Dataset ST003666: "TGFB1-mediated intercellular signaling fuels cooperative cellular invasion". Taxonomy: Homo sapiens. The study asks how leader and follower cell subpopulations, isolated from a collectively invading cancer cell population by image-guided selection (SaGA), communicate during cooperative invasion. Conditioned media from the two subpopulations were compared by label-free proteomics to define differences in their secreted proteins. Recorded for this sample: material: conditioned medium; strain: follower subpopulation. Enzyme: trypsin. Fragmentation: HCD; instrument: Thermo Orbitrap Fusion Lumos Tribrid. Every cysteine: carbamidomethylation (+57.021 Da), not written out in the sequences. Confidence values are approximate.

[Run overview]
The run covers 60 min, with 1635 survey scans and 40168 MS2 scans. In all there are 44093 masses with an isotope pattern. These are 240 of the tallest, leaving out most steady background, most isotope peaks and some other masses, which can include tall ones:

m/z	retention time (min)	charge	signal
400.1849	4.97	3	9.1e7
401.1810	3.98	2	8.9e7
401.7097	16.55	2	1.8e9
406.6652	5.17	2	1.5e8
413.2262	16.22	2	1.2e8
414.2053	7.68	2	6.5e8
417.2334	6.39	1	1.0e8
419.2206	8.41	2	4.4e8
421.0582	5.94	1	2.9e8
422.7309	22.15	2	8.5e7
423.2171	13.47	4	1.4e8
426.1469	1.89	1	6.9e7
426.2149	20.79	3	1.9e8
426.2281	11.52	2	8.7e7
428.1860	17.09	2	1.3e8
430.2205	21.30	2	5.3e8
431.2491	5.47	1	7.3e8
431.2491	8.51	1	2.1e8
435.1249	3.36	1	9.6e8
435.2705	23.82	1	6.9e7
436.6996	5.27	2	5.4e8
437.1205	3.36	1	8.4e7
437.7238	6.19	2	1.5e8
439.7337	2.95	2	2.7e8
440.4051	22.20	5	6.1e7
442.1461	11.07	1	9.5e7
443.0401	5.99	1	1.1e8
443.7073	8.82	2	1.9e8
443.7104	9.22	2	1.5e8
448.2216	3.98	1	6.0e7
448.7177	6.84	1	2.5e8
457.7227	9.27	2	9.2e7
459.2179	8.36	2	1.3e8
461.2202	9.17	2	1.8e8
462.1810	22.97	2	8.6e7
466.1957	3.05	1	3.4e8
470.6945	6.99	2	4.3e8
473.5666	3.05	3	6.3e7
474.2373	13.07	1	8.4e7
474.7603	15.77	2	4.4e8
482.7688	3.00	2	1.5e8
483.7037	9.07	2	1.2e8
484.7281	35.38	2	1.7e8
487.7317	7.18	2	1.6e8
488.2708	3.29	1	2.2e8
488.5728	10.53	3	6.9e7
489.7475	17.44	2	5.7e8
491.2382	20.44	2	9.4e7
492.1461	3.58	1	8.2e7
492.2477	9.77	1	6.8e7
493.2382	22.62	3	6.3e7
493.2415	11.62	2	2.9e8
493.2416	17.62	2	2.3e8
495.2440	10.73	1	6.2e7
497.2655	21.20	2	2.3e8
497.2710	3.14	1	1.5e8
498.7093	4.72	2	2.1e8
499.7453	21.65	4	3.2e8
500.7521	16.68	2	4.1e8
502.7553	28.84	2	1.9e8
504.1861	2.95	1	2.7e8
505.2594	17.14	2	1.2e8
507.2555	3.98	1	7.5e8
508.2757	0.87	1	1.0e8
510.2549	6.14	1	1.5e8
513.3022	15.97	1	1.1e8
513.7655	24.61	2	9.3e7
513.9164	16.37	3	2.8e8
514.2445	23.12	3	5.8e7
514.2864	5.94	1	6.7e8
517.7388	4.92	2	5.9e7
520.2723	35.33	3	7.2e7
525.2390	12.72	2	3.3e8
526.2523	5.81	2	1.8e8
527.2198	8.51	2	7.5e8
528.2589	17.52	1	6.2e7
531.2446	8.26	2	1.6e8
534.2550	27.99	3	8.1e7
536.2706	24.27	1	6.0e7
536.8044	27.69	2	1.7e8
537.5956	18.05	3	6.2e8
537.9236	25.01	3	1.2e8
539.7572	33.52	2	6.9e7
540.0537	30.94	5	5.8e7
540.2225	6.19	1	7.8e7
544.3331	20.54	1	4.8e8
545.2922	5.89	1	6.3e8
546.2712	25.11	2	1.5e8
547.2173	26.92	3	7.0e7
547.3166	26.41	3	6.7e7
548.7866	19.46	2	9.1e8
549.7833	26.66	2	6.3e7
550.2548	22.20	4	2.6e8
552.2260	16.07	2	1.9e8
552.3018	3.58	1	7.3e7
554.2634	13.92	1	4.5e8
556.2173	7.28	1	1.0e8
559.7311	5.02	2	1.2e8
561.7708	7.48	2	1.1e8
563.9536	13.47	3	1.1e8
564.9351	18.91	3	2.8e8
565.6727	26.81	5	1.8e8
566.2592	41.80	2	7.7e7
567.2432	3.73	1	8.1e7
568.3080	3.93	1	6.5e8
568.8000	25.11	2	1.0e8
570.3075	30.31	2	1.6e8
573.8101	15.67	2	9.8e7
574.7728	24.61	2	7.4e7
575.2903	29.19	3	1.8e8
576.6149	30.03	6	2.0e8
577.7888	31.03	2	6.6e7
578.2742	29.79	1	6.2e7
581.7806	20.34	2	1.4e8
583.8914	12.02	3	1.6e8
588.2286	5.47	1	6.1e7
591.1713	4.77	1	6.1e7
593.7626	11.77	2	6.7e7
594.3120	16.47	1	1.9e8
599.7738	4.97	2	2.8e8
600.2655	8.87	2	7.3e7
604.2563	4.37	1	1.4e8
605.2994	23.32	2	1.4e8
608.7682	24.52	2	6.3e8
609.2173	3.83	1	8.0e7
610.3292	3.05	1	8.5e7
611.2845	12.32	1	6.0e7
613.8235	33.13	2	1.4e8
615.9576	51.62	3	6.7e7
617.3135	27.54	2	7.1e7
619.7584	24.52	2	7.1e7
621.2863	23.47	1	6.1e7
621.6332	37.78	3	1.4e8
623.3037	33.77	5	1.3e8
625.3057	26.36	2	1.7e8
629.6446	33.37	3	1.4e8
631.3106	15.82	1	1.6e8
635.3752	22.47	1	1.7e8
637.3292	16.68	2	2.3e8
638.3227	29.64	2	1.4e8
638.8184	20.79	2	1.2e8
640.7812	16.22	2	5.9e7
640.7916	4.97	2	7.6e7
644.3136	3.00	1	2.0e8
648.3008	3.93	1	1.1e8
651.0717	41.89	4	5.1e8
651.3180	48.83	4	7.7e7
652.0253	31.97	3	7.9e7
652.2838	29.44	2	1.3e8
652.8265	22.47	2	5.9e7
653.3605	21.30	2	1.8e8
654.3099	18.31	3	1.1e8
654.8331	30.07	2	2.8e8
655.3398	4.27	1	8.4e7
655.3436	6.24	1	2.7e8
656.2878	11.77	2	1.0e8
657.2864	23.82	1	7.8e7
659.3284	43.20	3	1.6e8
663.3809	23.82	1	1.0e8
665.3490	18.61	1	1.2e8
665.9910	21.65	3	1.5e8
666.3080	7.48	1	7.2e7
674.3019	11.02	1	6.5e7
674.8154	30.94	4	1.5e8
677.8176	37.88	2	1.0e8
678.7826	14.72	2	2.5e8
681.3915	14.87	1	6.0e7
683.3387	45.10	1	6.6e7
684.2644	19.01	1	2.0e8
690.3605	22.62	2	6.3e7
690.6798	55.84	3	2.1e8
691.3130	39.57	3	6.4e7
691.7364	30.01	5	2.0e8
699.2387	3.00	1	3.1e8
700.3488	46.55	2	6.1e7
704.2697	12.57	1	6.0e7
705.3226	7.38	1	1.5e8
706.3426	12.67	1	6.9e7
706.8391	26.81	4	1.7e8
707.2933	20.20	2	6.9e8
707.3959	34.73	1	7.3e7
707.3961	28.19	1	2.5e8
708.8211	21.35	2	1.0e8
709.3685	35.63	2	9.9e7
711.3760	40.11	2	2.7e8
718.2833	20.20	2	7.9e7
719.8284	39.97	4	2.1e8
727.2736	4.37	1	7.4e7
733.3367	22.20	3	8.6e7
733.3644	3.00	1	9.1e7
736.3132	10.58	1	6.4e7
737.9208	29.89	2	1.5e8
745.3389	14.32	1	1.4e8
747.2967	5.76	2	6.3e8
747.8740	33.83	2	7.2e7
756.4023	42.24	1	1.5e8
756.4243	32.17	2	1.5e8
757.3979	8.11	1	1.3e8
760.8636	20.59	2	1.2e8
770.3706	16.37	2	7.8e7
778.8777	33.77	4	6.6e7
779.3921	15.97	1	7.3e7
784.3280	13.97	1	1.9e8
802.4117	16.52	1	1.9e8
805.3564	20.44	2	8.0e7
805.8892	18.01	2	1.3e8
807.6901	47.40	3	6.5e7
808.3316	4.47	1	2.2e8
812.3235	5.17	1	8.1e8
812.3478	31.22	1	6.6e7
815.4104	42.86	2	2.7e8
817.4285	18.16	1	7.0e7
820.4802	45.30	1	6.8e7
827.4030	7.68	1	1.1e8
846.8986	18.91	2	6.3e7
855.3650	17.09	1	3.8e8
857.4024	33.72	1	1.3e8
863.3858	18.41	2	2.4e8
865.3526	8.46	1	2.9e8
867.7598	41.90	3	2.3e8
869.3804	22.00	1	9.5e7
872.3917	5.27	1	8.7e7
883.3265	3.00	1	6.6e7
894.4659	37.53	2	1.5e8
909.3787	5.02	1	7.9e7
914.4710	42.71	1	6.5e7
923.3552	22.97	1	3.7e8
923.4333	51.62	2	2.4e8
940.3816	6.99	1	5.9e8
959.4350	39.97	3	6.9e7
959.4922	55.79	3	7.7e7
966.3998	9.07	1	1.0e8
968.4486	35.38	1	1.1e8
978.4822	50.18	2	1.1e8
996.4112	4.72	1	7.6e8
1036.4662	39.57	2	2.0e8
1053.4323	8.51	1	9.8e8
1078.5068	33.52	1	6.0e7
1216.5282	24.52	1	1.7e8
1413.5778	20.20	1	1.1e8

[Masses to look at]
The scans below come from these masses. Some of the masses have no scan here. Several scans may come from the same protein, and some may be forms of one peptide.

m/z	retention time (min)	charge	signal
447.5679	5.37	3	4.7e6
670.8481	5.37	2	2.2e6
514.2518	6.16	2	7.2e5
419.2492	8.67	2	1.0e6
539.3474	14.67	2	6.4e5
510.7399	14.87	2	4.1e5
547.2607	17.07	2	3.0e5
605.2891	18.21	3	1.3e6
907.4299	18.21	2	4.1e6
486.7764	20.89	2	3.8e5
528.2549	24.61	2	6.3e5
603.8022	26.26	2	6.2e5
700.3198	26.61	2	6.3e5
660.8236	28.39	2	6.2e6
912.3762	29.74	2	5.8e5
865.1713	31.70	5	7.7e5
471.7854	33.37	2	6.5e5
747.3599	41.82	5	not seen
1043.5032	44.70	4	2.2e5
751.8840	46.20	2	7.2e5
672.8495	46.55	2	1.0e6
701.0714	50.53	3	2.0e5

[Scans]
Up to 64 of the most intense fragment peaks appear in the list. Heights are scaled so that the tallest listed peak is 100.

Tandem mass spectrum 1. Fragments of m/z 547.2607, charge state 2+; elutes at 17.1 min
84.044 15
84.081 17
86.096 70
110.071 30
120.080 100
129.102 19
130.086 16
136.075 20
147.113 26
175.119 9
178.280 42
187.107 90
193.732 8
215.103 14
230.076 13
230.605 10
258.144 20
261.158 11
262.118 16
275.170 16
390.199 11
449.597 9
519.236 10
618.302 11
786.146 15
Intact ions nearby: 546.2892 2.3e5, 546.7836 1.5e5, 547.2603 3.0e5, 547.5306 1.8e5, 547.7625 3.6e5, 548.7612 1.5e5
Interpretation: DVFNVEDQK
How sure: almost certain
Protein: Golgi membrane protein 1 (GOLM1, Q8NBJ4)
Fragment annotation: 147.113 [y1+]; 275.170 [y2+]; 390.199 [y3+]; 519.236 [y4+]; 618.302 [y5+]; 215.103 [b2+]; 129.102 [y1-H2O+]; 130.086 [y1-NH3+]; 258.144 [y2-NH3+]; 187.107 [a2+]; 262.118 [int(FN)]; 84.044 [imm E-H2O]; 84.081 [imm K-NH3]; 120.080 [imm F]

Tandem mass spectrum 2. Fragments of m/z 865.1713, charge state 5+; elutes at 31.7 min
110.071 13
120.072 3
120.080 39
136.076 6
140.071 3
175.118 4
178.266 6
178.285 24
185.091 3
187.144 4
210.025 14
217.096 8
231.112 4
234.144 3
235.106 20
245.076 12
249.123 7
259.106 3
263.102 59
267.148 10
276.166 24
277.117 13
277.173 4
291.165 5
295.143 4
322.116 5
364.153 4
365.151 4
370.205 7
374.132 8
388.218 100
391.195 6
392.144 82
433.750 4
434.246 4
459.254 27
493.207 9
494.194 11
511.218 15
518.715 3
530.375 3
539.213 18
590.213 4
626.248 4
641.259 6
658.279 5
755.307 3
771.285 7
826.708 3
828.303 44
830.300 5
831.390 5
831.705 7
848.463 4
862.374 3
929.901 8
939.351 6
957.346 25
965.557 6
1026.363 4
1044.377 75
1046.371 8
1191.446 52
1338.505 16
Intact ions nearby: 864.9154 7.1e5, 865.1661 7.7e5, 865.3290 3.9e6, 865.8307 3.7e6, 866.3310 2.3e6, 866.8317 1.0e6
Interpretation: not identified

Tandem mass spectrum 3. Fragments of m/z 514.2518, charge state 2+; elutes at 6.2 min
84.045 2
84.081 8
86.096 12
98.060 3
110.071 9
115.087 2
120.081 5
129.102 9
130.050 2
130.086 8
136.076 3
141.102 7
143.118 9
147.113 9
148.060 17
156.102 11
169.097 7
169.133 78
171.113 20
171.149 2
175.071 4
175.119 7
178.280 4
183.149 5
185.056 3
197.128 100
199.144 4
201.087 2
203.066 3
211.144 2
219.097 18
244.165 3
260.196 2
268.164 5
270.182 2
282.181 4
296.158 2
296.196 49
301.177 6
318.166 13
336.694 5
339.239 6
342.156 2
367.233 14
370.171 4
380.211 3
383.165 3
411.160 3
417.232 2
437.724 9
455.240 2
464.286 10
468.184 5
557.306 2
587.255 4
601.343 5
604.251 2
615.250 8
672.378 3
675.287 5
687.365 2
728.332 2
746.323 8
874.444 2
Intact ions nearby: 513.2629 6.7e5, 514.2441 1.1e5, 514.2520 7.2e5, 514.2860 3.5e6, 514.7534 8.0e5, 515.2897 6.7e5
Interpretation: APLAAGCPDR
How sure: more likely than not
Protein: Serine protease HTRA1 (HTRA1, Q92743), if the peptide is right
Fragment annotation: 175.119 [y1+]; 604.251 [y5+]; 675.287 [y6+]; 746.323 [y7+]; 169.097 [b2+]; 282.181 [b3+]; 370.171 [y3-NH3+]; 141.102 [a2+]; 86.096 [imm L/I]

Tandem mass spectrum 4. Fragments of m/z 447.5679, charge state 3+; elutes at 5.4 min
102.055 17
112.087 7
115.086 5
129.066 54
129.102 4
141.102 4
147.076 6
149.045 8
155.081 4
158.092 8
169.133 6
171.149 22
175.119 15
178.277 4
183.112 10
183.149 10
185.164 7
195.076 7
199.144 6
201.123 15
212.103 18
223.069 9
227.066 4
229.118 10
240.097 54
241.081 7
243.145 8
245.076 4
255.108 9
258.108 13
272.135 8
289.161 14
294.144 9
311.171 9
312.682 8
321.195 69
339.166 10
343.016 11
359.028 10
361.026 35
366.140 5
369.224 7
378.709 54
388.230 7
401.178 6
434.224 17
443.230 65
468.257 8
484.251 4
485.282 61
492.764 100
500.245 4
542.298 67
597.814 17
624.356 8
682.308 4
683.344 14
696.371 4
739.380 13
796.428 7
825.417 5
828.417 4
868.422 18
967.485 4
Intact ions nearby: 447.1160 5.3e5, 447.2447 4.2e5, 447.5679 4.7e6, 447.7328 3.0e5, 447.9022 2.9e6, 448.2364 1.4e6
Interpretation: EQVVEDRPVGGR
How sure: almost certain
Protein: Golgi membrane protein 1 (GOLM1, Q8NBJ4)
Fragment annotation: 175.119 [y1+]; 289.161 [y3+]; 388.230 [y4+]; 485.282 [y5+]; 243.145 [y5++]; 321.195 [y6++]; 378.709 [y7++]; 443.230 [y8++]; 492.764 [y9++]; 542.298 [y10++]; 258.108 [b2+]; 158.092 [y1-NH3+]; 272.135 [y3-NH3+]; 468.257 [y5-NH3+]; 624.356 [y6-NH3+]; 312.682 [y6-NH3++]; 739.380 [y7-NH3+]; 868.422 [y8-NH3+]; 434.224 [y8-H2O++]; 484.251 [y9-NH3++]; 597.814 [y11-NH3++]; 240.097 [b2-H2O+]; 241.081 [b2-NH3+]; 339.166 [b3-H2O+]; 682.308 [b6-H2O+]; 102.055 [a1+]; 171.149 [int(VV-CO)]; 199.144 [int(VV)]; 201.123 [int(VE-CO)]; 227.066 [int(ED-H2O)]; 229.118 [int(VE)]; 245.076 [int(ED)]; 311.171 [int(PVGG)]; 401.178 [int(EDR)]; 500.245 [int(VEDR)]; 112.087 [imm R-NH3]

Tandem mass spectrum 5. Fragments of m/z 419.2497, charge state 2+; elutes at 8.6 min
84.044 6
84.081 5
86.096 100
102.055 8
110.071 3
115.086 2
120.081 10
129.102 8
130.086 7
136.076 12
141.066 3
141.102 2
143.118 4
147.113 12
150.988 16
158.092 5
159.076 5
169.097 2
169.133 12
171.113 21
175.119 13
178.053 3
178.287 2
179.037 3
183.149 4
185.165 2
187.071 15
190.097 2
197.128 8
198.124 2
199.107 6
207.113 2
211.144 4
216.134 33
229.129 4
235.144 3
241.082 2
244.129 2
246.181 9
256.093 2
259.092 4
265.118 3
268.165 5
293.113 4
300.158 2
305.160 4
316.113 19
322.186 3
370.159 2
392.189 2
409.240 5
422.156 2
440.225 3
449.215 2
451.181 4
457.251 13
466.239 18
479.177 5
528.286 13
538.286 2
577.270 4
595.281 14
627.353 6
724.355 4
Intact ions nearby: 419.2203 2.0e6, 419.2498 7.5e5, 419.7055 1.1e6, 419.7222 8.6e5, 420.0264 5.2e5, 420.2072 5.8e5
Interpretation: LPVAPAGGR
How sure: about even
Protein: Cyclic GMP-AMP phosphodiesterase SMPDL3A (SMPDL3A, Q92484), if the peptide is right
Fragment annotation: 175.119 [y1+]; 457.251 [y5+]; 229.129 [y5++]; 528.286 [y6+]; 627.353 [y7+]; 211.144 [b2+]; 158.092 [y1-NH3+]; 440.225 [y5-NH3+]; 183.149 [a2+]; 268.165 [int(PVA)]; 86.096 [imm L/I]

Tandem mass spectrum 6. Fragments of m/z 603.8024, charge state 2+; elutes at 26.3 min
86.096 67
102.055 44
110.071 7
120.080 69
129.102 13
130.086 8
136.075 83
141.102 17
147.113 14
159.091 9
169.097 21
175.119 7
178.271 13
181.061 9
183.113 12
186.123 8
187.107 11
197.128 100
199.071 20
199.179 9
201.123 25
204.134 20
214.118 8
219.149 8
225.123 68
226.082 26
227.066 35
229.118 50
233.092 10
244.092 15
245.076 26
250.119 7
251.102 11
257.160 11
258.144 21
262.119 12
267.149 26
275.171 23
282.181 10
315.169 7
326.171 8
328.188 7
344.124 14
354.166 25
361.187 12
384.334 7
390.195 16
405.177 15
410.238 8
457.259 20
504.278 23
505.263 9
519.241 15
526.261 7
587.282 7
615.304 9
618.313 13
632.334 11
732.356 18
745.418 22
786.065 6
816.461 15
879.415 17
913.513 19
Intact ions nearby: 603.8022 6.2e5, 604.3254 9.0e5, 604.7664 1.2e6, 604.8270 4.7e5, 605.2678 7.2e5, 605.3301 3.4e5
Compared with scan 1, this peptide measures about 113.08 Da heavier. The peaks in common include scan 1's y1+, y2+, y3+, y4+ and y5+. Shifted by that mass: scan 1's b2+ to 328.188 (b3+ here).
Interpretation: IDVFNVEDQK
How sure: almost certain
Protein: Golgi membrane protein 1 (GOLM1, Q8NBJ4)
Fragment annotation: 147.113 [y1+]; 275.171 [y2+]; 390.195 [y3+]; 519.241 [y4+]; 618.313 [y5+]; 732.356 [y6+]; 879.415 [y7+]; 229.118 [b2+]; 328.188 [b3+]; 129.102 [y1-H2O+]; 130.086 [y1-NH3+]; 257.160 [y2-H2O+]; 258.144 [y2-NH3+]; 201.123 [a2+]; 361.187 [int(VFN)]; 86.096 [imm L/I]; 102.055 [imm E]; 120.080 [imm F]

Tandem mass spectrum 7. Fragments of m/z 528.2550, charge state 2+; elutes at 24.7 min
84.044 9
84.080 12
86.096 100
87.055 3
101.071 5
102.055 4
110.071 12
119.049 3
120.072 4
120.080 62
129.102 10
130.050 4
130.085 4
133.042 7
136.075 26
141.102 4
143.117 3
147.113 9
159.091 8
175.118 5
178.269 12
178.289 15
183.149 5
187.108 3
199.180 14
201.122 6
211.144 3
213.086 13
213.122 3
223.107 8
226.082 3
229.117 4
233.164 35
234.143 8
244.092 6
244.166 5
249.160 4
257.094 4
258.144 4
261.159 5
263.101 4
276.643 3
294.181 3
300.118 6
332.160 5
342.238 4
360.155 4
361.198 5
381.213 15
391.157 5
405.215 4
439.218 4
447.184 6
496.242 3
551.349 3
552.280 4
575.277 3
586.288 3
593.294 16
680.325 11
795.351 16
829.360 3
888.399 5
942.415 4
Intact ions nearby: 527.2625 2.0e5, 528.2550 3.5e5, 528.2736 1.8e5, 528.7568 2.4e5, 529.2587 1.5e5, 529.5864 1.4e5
Interpretation: LFDSPDFSK
How sure: almost certain
Protein: Pigment epithelium-derived factor (SERPINF1, P36955)
Fragment annotation: 147.113 [y1+]; 234.143 [y2+]; 381.213 [y3+]; 496.242 [y4+]; 593.294 [y5+]; 680.325 [y6+]; 795.351 [y7+]; 942.415 [y8+]; 261.159 [b2+]; 129.102 [y1-H2O+]; 130.085 [y1-NH3+]; 575.277 [y5-H2O+]; 233.164 [a2+]; 213.086 [int(PD)]; 263.101 [int(FD)]; 300.118 [int(DSP)]; 360.155 [int(PDF)]; 447.184 [int(FDSP)]; 84.080 [imm K-NH3]; 86.096 [imm L/I]; 120.080 [imm F]

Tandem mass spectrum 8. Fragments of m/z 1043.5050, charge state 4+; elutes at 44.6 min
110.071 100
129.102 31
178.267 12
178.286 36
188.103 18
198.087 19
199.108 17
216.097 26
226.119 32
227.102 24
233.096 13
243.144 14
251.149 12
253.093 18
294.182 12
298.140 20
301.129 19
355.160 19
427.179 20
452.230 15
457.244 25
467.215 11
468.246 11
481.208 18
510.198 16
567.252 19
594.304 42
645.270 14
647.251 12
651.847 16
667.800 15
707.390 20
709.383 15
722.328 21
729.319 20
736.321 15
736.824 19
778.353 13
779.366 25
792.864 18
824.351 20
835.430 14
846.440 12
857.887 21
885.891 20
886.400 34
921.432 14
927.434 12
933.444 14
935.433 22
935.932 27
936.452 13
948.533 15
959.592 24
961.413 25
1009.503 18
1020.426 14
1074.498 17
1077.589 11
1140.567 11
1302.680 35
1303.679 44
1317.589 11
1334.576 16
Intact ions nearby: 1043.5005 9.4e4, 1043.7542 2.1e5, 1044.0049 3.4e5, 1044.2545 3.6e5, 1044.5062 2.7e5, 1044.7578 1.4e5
Interpretation: NTVHDQEHIMEHLEGVINKPEAEMSPQELQLHYFK
How sure: almost certain
Protein: Multiple coagulation factor deficiency protein 2 (MCFD2, Q8NI22)
Fragment annotation: 294.182 [y2+]; 457.244 [y3+]; 594.304 [y4+]; 707.390 [y5+]; 948.533 [y7+]; 1077.589 [y8+]; 1302.680 [y10+]; 651.847 [y10++]; 216.097 [b2+]; 452.230 [b4+]; 567.252 [b5+]; 824.351 [b7+]; 961.413 [b8+]; 481.208 [b8++]; 1074.498 [b9+]; 1334.576 [b11+]; 667.800 [b11++]; 736.321 [b12++]; 792.864 [b13++]; 885.891 [b15++]; 935.433 [b16++]; 129.102 [y1-H2O+]; 198.087 [b2-H2O+]; 298.140 [b3-NH3+]; 188.103 [a2+]; 199.108 [int(PE-CO)]; 226.119 [int(PQ)]; 227.102 [int(PE)]; 243.144 [int(NK)]; 251.149 [int(HI)]; 253.093 [int(HD)]; 301.129 [int(HY)]; 355.160 [int(PQE)]; 427.179 [int(PEAE)]; 468.246 [int(PQEL)]; 510.198 [int(HDQE)]; 110.071 [imm H]; 736.824 [b12++ isotope]; 886.400 [b15++ isotope]; 935.932 [b16++ isotope]; 1303.679 [y10+ isotope]

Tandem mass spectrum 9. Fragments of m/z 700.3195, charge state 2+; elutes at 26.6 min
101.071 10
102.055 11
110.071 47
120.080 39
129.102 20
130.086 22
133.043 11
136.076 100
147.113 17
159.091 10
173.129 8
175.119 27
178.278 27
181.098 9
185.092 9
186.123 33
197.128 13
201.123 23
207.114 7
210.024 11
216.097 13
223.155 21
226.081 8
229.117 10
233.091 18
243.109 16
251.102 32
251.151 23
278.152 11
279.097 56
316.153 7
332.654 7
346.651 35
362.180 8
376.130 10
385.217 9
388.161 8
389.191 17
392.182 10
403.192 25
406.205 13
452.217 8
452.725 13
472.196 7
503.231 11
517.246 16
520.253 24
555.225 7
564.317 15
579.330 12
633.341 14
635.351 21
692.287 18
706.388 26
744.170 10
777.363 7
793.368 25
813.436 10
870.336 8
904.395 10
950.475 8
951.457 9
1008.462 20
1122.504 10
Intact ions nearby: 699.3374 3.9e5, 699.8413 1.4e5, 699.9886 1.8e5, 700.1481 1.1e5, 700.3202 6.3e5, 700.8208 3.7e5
Interpretation: YDLSQCINQMK
How sure: almost certain
Protein: Golgi membrane protein 1 (GOLM1, Q8NBJ4)
Fragment annotation: 147.113 [y1+]; 278.152 [y2+]; 406.205 [y3+]; 520.253 [y4+]; 633.341 [y5+]; 793.368 [y6+]; 1008.462 [y8+]; 279.097 [b2+]; 392.182 [b3+]; 1122.504 [b9+]; 129.102 [y1-H2O+]; 130.086 [y1-NH3+]; 389.191 [y3-NH3+]; 503.231 [y4-NH3+]; 904.395 [y7-NH3+]; 251.102 [a2+]; 376.130 [int(SQC)]; 101.071 [imm Q]; 133.043 [imm C(cam)]; 136.076 [imm Y]

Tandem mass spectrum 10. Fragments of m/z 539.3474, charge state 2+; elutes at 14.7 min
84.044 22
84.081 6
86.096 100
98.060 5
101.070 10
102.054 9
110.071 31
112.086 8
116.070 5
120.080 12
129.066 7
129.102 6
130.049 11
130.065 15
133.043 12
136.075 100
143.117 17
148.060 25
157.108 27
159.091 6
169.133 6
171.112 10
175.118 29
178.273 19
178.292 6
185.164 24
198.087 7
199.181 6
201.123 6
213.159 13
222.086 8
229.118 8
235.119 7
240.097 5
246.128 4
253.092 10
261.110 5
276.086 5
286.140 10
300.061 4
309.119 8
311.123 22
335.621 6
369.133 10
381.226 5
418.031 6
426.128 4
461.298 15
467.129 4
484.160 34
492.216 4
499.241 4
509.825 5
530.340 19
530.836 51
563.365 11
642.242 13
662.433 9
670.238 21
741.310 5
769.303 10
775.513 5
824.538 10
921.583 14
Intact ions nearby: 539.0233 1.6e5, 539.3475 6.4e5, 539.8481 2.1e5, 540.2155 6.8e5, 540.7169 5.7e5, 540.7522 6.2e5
Interpretation: RPPVIVLQR
How sure: highly likely
Protein: Serine protease HTRA1 (HTRA1, Q92743)
Fragment annotation: 175.118 [y1+]; 824.538 [y7+]; 921.583 [y8+]; 461.298 [y8++]; 563.365 [b5+]; 662.433 [b6+]; 775.513 [b7+]; 157.108 [y1-H2O+]; 530.340 [precursor-H2O++]; 530.836 [precursor-NH3++]; 84.044 [imm Q-NH3]; 86.096 [imm L/I]; 101.070 [imm Q]; 112.086 [imm R-NH3]

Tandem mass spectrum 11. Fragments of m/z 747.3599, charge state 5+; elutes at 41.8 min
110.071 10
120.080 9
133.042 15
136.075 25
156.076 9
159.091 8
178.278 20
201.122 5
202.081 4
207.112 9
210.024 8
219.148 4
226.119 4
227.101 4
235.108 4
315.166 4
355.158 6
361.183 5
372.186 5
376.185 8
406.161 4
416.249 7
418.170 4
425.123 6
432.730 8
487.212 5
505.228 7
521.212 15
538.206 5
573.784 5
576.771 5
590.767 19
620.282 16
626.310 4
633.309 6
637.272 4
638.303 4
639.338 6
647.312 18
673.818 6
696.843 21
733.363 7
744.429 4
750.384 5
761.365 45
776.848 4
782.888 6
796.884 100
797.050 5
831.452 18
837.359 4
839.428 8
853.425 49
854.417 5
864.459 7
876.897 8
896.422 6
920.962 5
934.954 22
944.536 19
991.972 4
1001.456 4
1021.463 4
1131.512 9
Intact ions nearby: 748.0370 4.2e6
Interpretation: not identified

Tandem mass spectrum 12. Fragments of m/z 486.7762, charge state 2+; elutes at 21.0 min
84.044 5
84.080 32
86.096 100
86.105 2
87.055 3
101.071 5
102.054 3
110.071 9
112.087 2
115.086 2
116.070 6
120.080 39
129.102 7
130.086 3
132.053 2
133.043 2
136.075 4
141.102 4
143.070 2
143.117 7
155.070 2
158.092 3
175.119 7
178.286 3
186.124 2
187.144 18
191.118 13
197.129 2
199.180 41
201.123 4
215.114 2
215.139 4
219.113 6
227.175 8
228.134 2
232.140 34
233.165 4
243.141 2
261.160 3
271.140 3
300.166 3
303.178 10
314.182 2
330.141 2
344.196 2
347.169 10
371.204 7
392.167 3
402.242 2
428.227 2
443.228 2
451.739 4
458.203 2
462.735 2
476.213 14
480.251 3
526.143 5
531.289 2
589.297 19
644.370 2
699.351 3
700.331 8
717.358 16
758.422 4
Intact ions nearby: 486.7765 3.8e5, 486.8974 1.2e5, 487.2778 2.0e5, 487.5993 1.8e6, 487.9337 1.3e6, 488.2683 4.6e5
Interpretation: TINLLDQR
How sure: about even
Protein: Golgi membrane protein 1 (GOLM1, Q8NBJ4), if the peptide is right
Fragment annotation: 175.119 [y1+]; 303.178 [y2+]; 531.289 [y4+]; 644.370 [y5+]; 758.422 [y6+]; 215.139 [b2+]; 158.092 [y1-NH3+]; 197.129 [b2-H2O+]; 187.144 [a2+]; 84.044 [imm Q-NH3]; 86.096 [imm L/I]; 87.055 [imm N]; 101.071 [imm Q]; 112.087 [imm R-NH3]

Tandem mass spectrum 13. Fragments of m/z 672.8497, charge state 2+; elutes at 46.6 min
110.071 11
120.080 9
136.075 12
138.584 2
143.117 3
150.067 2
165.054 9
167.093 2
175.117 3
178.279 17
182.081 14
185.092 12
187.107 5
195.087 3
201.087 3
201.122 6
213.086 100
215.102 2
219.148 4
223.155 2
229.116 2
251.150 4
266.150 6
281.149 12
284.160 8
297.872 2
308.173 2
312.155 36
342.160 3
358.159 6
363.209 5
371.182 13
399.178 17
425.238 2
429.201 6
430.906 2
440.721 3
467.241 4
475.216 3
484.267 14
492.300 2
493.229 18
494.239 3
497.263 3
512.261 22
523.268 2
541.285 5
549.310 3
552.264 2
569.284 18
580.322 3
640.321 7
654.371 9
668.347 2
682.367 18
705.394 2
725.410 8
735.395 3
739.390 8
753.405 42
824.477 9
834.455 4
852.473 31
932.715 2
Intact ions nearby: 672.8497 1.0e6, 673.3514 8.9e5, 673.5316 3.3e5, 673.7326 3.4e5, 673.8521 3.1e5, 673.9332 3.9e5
Interpretation: GFGHIGIAVPDVY
How sure: almost certain
Protein: Lactoylglutathione lyase (GLO1, Q04760)
Fragment annotation: 182.081 [y1+]; 281.149 [y2+]; 493.229 [y4+]; 399.178 [b4+]; 512.261 [b5+]; 569.284 [b6+]; 682.367 [b7+]; 753.405 [b8+]; 852.473 [b9+]; 475.216 [y4-H2O+]; 735.395 [b8-H2O+]; 834.455 [b9-H2O+]; 371.182 [a4+]; 484.267 [a5+]; 541.285 [a6+]; 654.371 [a7+]; 725.410 [a8+]; 824.477 [a9+]; 308.173 [int(GHI)]; 312.155 [int(VPD)]; 110.071 [imm H]; 120.080 [imm F]; 136.075 [imm Y]

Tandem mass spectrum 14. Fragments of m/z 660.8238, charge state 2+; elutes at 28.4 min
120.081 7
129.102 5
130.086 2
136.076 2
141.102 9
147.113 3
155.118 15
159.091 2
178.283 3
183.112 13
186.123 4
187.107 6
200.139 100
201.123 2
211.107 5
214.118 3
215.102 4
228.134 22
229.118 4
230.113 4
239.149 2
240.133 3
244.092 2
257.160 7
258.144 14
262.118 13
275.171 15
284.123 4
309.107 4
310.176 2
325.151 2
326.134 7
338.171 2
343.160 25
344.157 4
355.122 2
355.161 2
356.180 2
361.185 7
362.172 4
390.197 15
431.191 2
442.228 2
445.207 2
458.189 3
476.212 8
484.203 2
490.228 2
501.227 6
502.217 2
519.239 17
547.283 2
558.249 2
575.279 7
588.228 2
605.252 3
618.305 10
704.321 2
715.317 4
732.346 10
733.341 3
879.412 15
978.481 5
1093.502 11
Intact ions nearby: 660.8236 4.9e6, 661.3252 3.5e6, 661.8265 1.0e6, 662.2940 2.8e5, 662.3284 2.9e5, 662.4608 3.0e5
Against scan 6, this peptide measures about 114.04 Da heavier. Shared peaks include that scan's y1+, y2+, y3+, y4+, y5+, y6+ and y7+. Moved by the same mass: scan 6's b2+ to 343.160 (b3+ here), b3+ to 442.228 (b4+ here).
Interpretation: NIDVFNVEDQK
How sure: almost certain
Protein: Golgi membrane protein 1 (GOLM1, Q8NBJ4)
Fragment annotation: 147.113 [y1+]; 275.171 [y2+]; 390.197 [y3+]; 519.239 [y4+]; 618.305 [y5+]; 732.346 [y6+]; 879.412 [y7+]; 978.481 [y8+]; 1093.502 [y9+]; 228.134 [b2+]; 343.160 [b3+]; 442.228 [b4+]; 129.102 [y1-H2O+]; 130.086 [y1-NH3+]; 257.160 [y2-H2O+]; 258.144 [y2-NH3+]; 501.227 [y4-H2O+]; 502.217 [y4-NH3+]; 715.317 [y6-NH3+]; 211.107 [b2-NH3+]; 325.151 [b3-H2O+]; 326.134 [b3-NH3+]; 200.139 [a2+]; 186.123 [int(NV-CO)]; 187.107 [int(DV-CO)]; 201.123 [int(ID-CO)]; 214.118 [int(NV)]; 215.102 [int(DV)]; 229.118 [int(ID)]; 244.092 [int(DQ)]; 262.118 [int(FN)]; 361.185 [int(VFN)]; 362.172 [int(DVF)]; 458.189 [int(NVED)]; 476.212 [int(DVFN)]; 490.228 [int(FNVE)]; 120.081 [imm F]

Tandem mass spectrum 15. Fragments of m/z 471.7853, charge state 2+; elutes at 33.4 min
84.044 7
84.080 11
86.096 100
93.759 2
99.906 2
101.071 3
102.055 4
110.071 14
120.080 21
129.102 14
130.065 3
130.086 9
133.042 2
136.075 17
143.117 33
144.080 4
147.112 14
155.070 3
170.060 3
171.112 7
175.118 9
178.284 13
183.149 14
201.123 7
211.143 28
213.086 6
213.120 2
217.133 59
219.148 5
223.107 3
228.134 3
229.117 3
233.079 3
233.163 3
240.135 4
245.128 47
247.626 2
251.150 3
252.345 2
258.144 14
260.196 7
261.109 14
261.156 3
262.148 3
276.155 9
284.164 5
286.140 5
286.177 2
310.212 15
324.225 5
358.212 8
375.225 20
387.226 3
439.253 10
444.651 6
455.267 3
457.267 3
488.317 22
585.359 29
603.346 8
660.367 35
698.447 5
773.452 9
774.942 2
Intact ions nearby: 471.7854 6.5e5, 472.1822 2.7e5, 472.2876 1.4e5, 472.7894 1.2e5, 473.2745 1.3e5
Interpretation: PFIPLVEK
How sure: almost certain
Protein: Damage-control phosphatase ARMT1 (ARMT1, Q9H993)
Fragment annotation: 147.112 [y1+]; 276.155 [y2+]; 375.225 [y3+]; 585.359 [y5+]; 698.447 [y6+]; 245.128 [b2+]; 358.212 [b3+]; 455.267 [b4+]; 129.102 [y1-H2O+]; 130.086 [y1-NH3+]; 258.144 [y2-H2O+]; 217.133 [a2+]; 183.149 [int(IP-CO)]; 201.123 [int(VE-CO)]; 211.143 [int(IP)]; 229.117 [int(VE)]; 310.212 [int(PLV)]; 324.225 [int(IPL)]; 439.253 [int(PLVE)]; 84.044 [imm E-H2O]; 84.080 [imm K-NH3]; 86.096 [imm L/I]; 102.055 [imm E]; 120.080 [imm F]

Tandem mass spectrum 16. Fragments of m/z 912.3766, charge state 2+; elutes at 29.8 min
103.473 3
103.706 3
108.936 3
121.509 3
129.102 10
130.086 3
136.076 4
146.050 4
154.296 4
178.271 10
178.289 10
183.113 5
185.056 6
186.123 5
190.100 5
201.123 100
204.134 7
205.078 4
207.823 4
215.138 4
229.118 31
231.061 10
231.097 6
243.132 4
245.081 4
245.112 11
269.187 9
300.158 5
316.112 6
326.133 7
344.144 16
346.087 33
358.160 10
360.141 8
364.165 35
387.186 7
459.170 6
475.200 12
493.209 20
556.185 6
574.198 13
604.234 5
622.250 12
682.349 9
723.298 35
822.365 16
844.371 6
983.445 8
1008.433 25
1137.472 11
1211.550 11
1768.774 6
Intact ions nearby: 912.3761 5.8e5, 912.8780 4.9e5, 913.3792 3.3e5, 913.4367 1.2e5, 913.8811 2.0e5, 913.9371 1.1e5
Interpretation: DIDDDLEGEVTEECGK
How sure: almost certain
Protein: Poly(U)-binding-splicing factor PUF60 (PUF60, Q9UHX1)
Fragment annotation: 204.134 [y2+]; 364.165 [y3+]; 493.209 [y4+]; 622.250 [y5+]; 723.298 [y6+]; 822.365 [y7+]; 1008.433 [y9+]; 1137.472 [y10+]; 229.118 [b2+]; 344.144 [b3+]; 459.170 [b4+]; 574.198 [b5+]; 129.102 [y1-H2O+]; 130.086 [y1-NH3+]; 186.123 [y2-H2O+]; 475.200 [y4-H2O+]; 604.234 [y5-H2O+]; 326.133 [b3-H2O+]; 556.185 [b5-H2O+]; 201.123 [a2+]; 215.138 [int(LE-CO)]; 231.061 [int(DD)]; 231.097 [int(TE)]; 243.132 [int(LE)]; 316.112 [int(EGE)]; 346.087 [int(DDD)]; 358.160 [int(DLE)]; 360.141 [int(TEE)]; 387.186 [int(GEVT)]

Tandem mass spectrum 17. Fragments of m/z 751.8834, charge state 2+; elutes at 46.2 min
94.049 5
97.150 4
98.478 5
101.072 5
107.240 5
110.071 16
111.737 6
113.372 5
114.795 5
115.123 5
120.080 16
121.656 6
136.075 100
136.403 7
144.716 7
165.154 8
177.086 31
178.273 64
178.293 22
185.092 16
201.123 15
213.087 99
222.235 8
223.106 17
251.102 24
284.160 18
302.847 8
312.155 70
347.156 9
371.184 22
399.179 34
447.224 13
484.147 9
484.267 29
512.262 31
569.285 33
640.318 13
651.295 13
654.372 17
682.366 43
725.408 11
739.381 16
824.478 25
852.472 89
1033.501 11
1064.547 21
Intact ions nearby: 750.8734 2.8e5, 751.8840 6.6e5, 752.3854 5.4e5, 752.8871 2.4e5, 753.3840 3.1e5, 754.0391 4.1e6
Against scan 13, the neutral mass is about 158.07 Da heavier. Recurring here: scan 13's b4+, b5+, b6+, b7+ and b9+. Shifted by that mass: that scan's y4+ to 651.295 (y6+ here).
Interpretation: GFGHIGIAVPDVYSA
How sure: almost certain
Protein: Lactoylglutathione lyase (GLO1, Q04760)
Fragment annotation: 177.086 [y2+]; 651.295 [y6+]; 399.179 [b4+]; 512.262 [b5+]; 569.285 [b6+]; 682.366 [b7+]; 852.472 [b9+]; 1064.547 [b11+]; 371.184 [a4+]; 484.267 [a5+]; 654.372 [a7+]; 824.478 [a9+]; 185.092 [int(PD-CO)]; 213.087 [int(PD)]; 223.106 [int(YS-CO)]; 251.102 [int(YS)]; 312.155 [int(VPD)]; 110.071 [imm H]; 120.080 [imm F]; 136.075 [imm Y]

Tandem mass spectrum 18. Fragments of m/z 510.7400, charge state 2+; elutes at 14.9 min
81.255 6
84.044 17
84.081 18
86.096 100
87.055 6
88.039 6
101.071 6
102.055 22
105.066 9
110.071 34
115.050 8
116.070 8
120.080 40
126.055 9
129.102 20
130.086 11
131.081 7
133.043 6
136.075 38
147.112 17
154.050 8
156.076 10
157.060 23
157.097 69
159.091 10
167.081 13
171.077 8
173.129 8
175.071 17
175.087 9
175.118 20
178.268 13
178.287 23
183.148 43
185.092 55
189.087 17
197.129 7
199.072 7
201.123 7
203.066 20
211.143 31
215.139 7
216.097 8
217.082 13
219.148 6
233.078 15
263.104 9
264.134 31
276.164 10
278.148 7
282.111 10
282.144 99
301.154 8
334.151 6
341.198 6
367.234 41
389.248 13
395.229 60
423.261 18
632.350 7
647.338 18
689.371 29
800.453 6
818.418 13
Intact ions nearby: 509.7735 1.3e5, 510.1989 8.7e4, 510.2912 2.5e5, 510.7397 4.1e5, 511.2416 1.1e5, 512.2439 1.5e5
Interpretation: SDEGGWLTR
How sure: highly likely
Protein: Sequestosome-1 (SQSTM1, Q13501)
Fragment annotation: 175.118 [y1+]; 276.164 [y2+]; 389.248 [y3+]; 632.350 [y5+]; 689.371 [y6+]; 818.418 [y7+]; 203.066 [b2+]; 175.071 [a2+]; 84.044 [imm E-H2O]; 86.096 [imm L/I]; 88.039 [imm D]; 102.055 [imm E]; 159.091 [imm W]

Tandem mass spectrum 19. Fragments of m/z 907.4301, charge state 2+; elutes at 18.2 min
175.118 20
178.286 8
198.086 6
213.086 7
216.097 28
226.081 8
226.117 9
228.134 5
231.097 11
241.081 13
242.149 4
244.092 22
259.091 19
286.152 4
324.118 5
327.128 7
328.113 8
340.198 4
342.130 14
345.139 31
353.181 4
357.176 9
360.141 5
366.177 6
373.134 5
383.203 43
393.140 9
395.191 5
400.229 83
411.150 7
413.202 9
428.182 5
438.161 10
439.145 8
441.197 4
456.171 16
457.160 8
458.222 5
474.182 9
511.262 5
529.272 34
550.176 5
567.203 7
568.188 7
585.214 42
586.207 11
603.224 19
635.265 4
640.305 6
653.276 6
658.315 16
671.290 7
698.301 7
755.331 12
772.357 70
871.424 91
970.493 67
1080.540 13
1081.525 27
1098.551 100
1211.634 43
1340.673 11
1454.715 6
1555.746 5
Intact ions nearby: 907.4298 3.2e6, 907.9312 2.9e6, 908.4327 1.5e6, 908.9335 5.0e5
Interpretation: EETNEIQVVNEEPQR
How sure: almost certain
Protein: Golgi membrane protein 1 (GOLM1, Q8NBJ4)
Fragment annotation: 175.118 [y1+]; 400.229 [y3+]; 529.272 [y4+]; 658.315 [y5+]; 772.357 [y6+]; 871.424 [y7+]; 970.493 [y8+]; 1098.551 [y9+]; 1211.634 [y10+]; 1340.673 [y11+]; 1454.715 [y12+]; 259.091 [b2+]; 360.141 [b3+]; 474.182 [b4+]; 603.224 [b5+]; 286.152 [y2-NH3+]; 383.203 [y3-NH3+]; 511.262 [y4-H2O+]; 640.305 [y5-H2O+]; 755.331 [y6-NH3+]; 1080.540 [y9-H2O+]; 1081.525 [y9-NH3+]; 241.081 [b2-H2O+]; 342.130 [b3-H2O+]; 456.171 [b4-H2O+]; 457.160 [b4-NH3+]; 585.214 [b5-H2O+]; 698.301 [b6-H2O+]; 231.097 [a2+]; 198.086 [int(TN-H2O)]; 216.097 [int(TN)]; 226.081 [int(NE-H2O)]; 226.117 [int(PQ)]; 228.134 [int(QV)]; 242.149 [int(IQ)]; 244.092 [int(NE)]; 327.128 [int(ETN-H2O)]; 345.139 [int(ETN)]; 357.176 [int(NEI)]; 373.134 [int(NEE)]; 458.222 [int(TNEI)]

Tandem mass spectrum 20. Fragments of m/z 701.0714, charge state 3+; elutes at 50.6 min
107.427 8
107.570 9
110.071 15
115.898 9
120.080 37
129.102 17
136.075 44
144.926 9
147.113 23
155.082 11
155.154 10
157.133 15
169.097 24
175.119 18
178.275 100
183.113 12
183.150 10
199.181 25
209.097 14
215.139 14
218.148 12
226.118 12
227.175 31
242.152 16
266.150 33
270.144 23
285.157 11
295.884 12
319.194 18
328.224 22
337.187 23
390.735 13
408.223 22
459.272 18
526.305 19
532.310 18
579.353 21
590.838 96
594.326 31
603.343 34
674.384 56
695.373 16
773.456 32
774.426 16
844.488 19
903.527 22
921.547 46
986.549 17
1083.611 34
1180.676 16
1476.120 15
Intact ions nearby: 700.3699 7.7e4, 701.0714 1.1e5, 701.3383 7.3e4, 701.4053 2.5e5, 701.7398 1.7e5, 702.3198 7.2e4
Interpretation: LLTPATPGGLPPAAAVAAAAATAK
How sure: almost certain
Protein: Poly(U)-binding-splicing factor PUF60 (PUF60, Q9UHX1)
Fragment annotation: 147.113 [y1+]; 218.148 [y2+]; 319.194 [y3+]; 532.310 [y6+]; 603.343 [y7+]; 674.384 [y8+]; 773.456 [y9+]; 844.488 [y10+]; 986.549 [y12+]; 1083.611 [y13+]; 1180.676 [y14+]; 590.838 [y14++]; 227.175 [b2+]; 328.224 [b3+]; 921.547 [b10+]; 129.102 [y1-H2O+]; 579.353 [b6-H2O+]; 903.527 [b10-H2O+]; 199.181 [a2+]; 155.082 [int(PG)]; 169.097 [int(PA)]; 215.139 [int(LT)]; 242.152 [int(AAV)]; 266.150 [int(PPA)]; 270.144 [int(TPA)]; 285.157 [int(AAAA)]; 337.187 [int(PPAA)]; 408.223 [int(PPAAA)]

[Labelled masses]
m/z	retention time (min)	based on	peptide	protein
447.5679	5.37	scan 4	EQVVEDRPVGGR	GOLM1
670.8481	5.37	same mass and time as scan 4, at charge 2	EQVVEDRPVGGR	GOLM1
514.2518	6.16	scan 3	APLAAGCPDR (uncertain)	HTRA1, if the peptide is right
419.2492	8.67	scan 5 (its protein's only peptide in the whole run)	LPVAPAGGR (uncertain)	SMPDL3A, if the peptide is right (rests on one peptide)
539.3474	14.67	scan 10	RPPVIVLQR	HTRA1
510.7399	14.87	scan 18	SDEGGWLTR	SQSTM1
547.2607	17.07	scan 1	DVFNVEDQK	GOLM1
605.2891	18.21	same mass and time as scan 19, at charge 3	EETNEIQVVNEEPQR	GOLM1
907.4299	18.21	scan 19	EETNEIQVVNEEPQR	GOLM1
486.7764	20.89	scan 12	TINLLDQR (uncertain)	GOLM1, if the peptide is right
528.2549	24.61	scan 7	LFDSPDFSK	SERPINF1
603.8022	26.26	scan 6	IDVFNVEDQK	GOLM1
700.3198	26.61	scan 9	YDLSQCINQMK	GOLM1
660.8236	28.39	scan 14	NIDVFNVEDQK	GOLM1
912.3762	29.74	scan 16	DIDDDLEGEVTEECGK	PUF60
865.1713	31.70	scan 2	unknown	-
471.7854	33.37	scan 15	PFIPLVEK	ARMT1
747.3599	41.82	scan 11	unknown	-
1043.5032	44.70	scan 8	NTVHDQEHIMEHLEGVINKPEAEMSPQELQLHYFK	MCFD2
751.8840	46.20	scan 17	GFGHIGIAVPDVYSA	GLO1
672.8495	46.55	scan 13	GFGHIGIAVPDVY	GLO1
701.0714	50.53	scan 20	LLTPATPGGLPPAAAVAAAAATAK	PUF60

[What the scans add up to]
- Scans 1, 4, 6, 9, 14 and 19: 6 peptides of Golgi membrane protein 1 (GOLM1, Q8NBJ4). These scans cover residues 154-164, 253-267, 277-288 and 374-384 of its 401 residues. Scan 12 may belong here too.
- Scans 13 and 17: 2 peptides of Lactoylglutathione lyase (GLO1, Q04760). These scans cover residues 124-138 of its 184 residues.
- Scans 16 and 20: 2 peptides of Poly(U)-binding-splicing factor PUF60 (PUF60, Q9UHX1). These scans cover residues 309-332 and 474-489 of its 559 residues.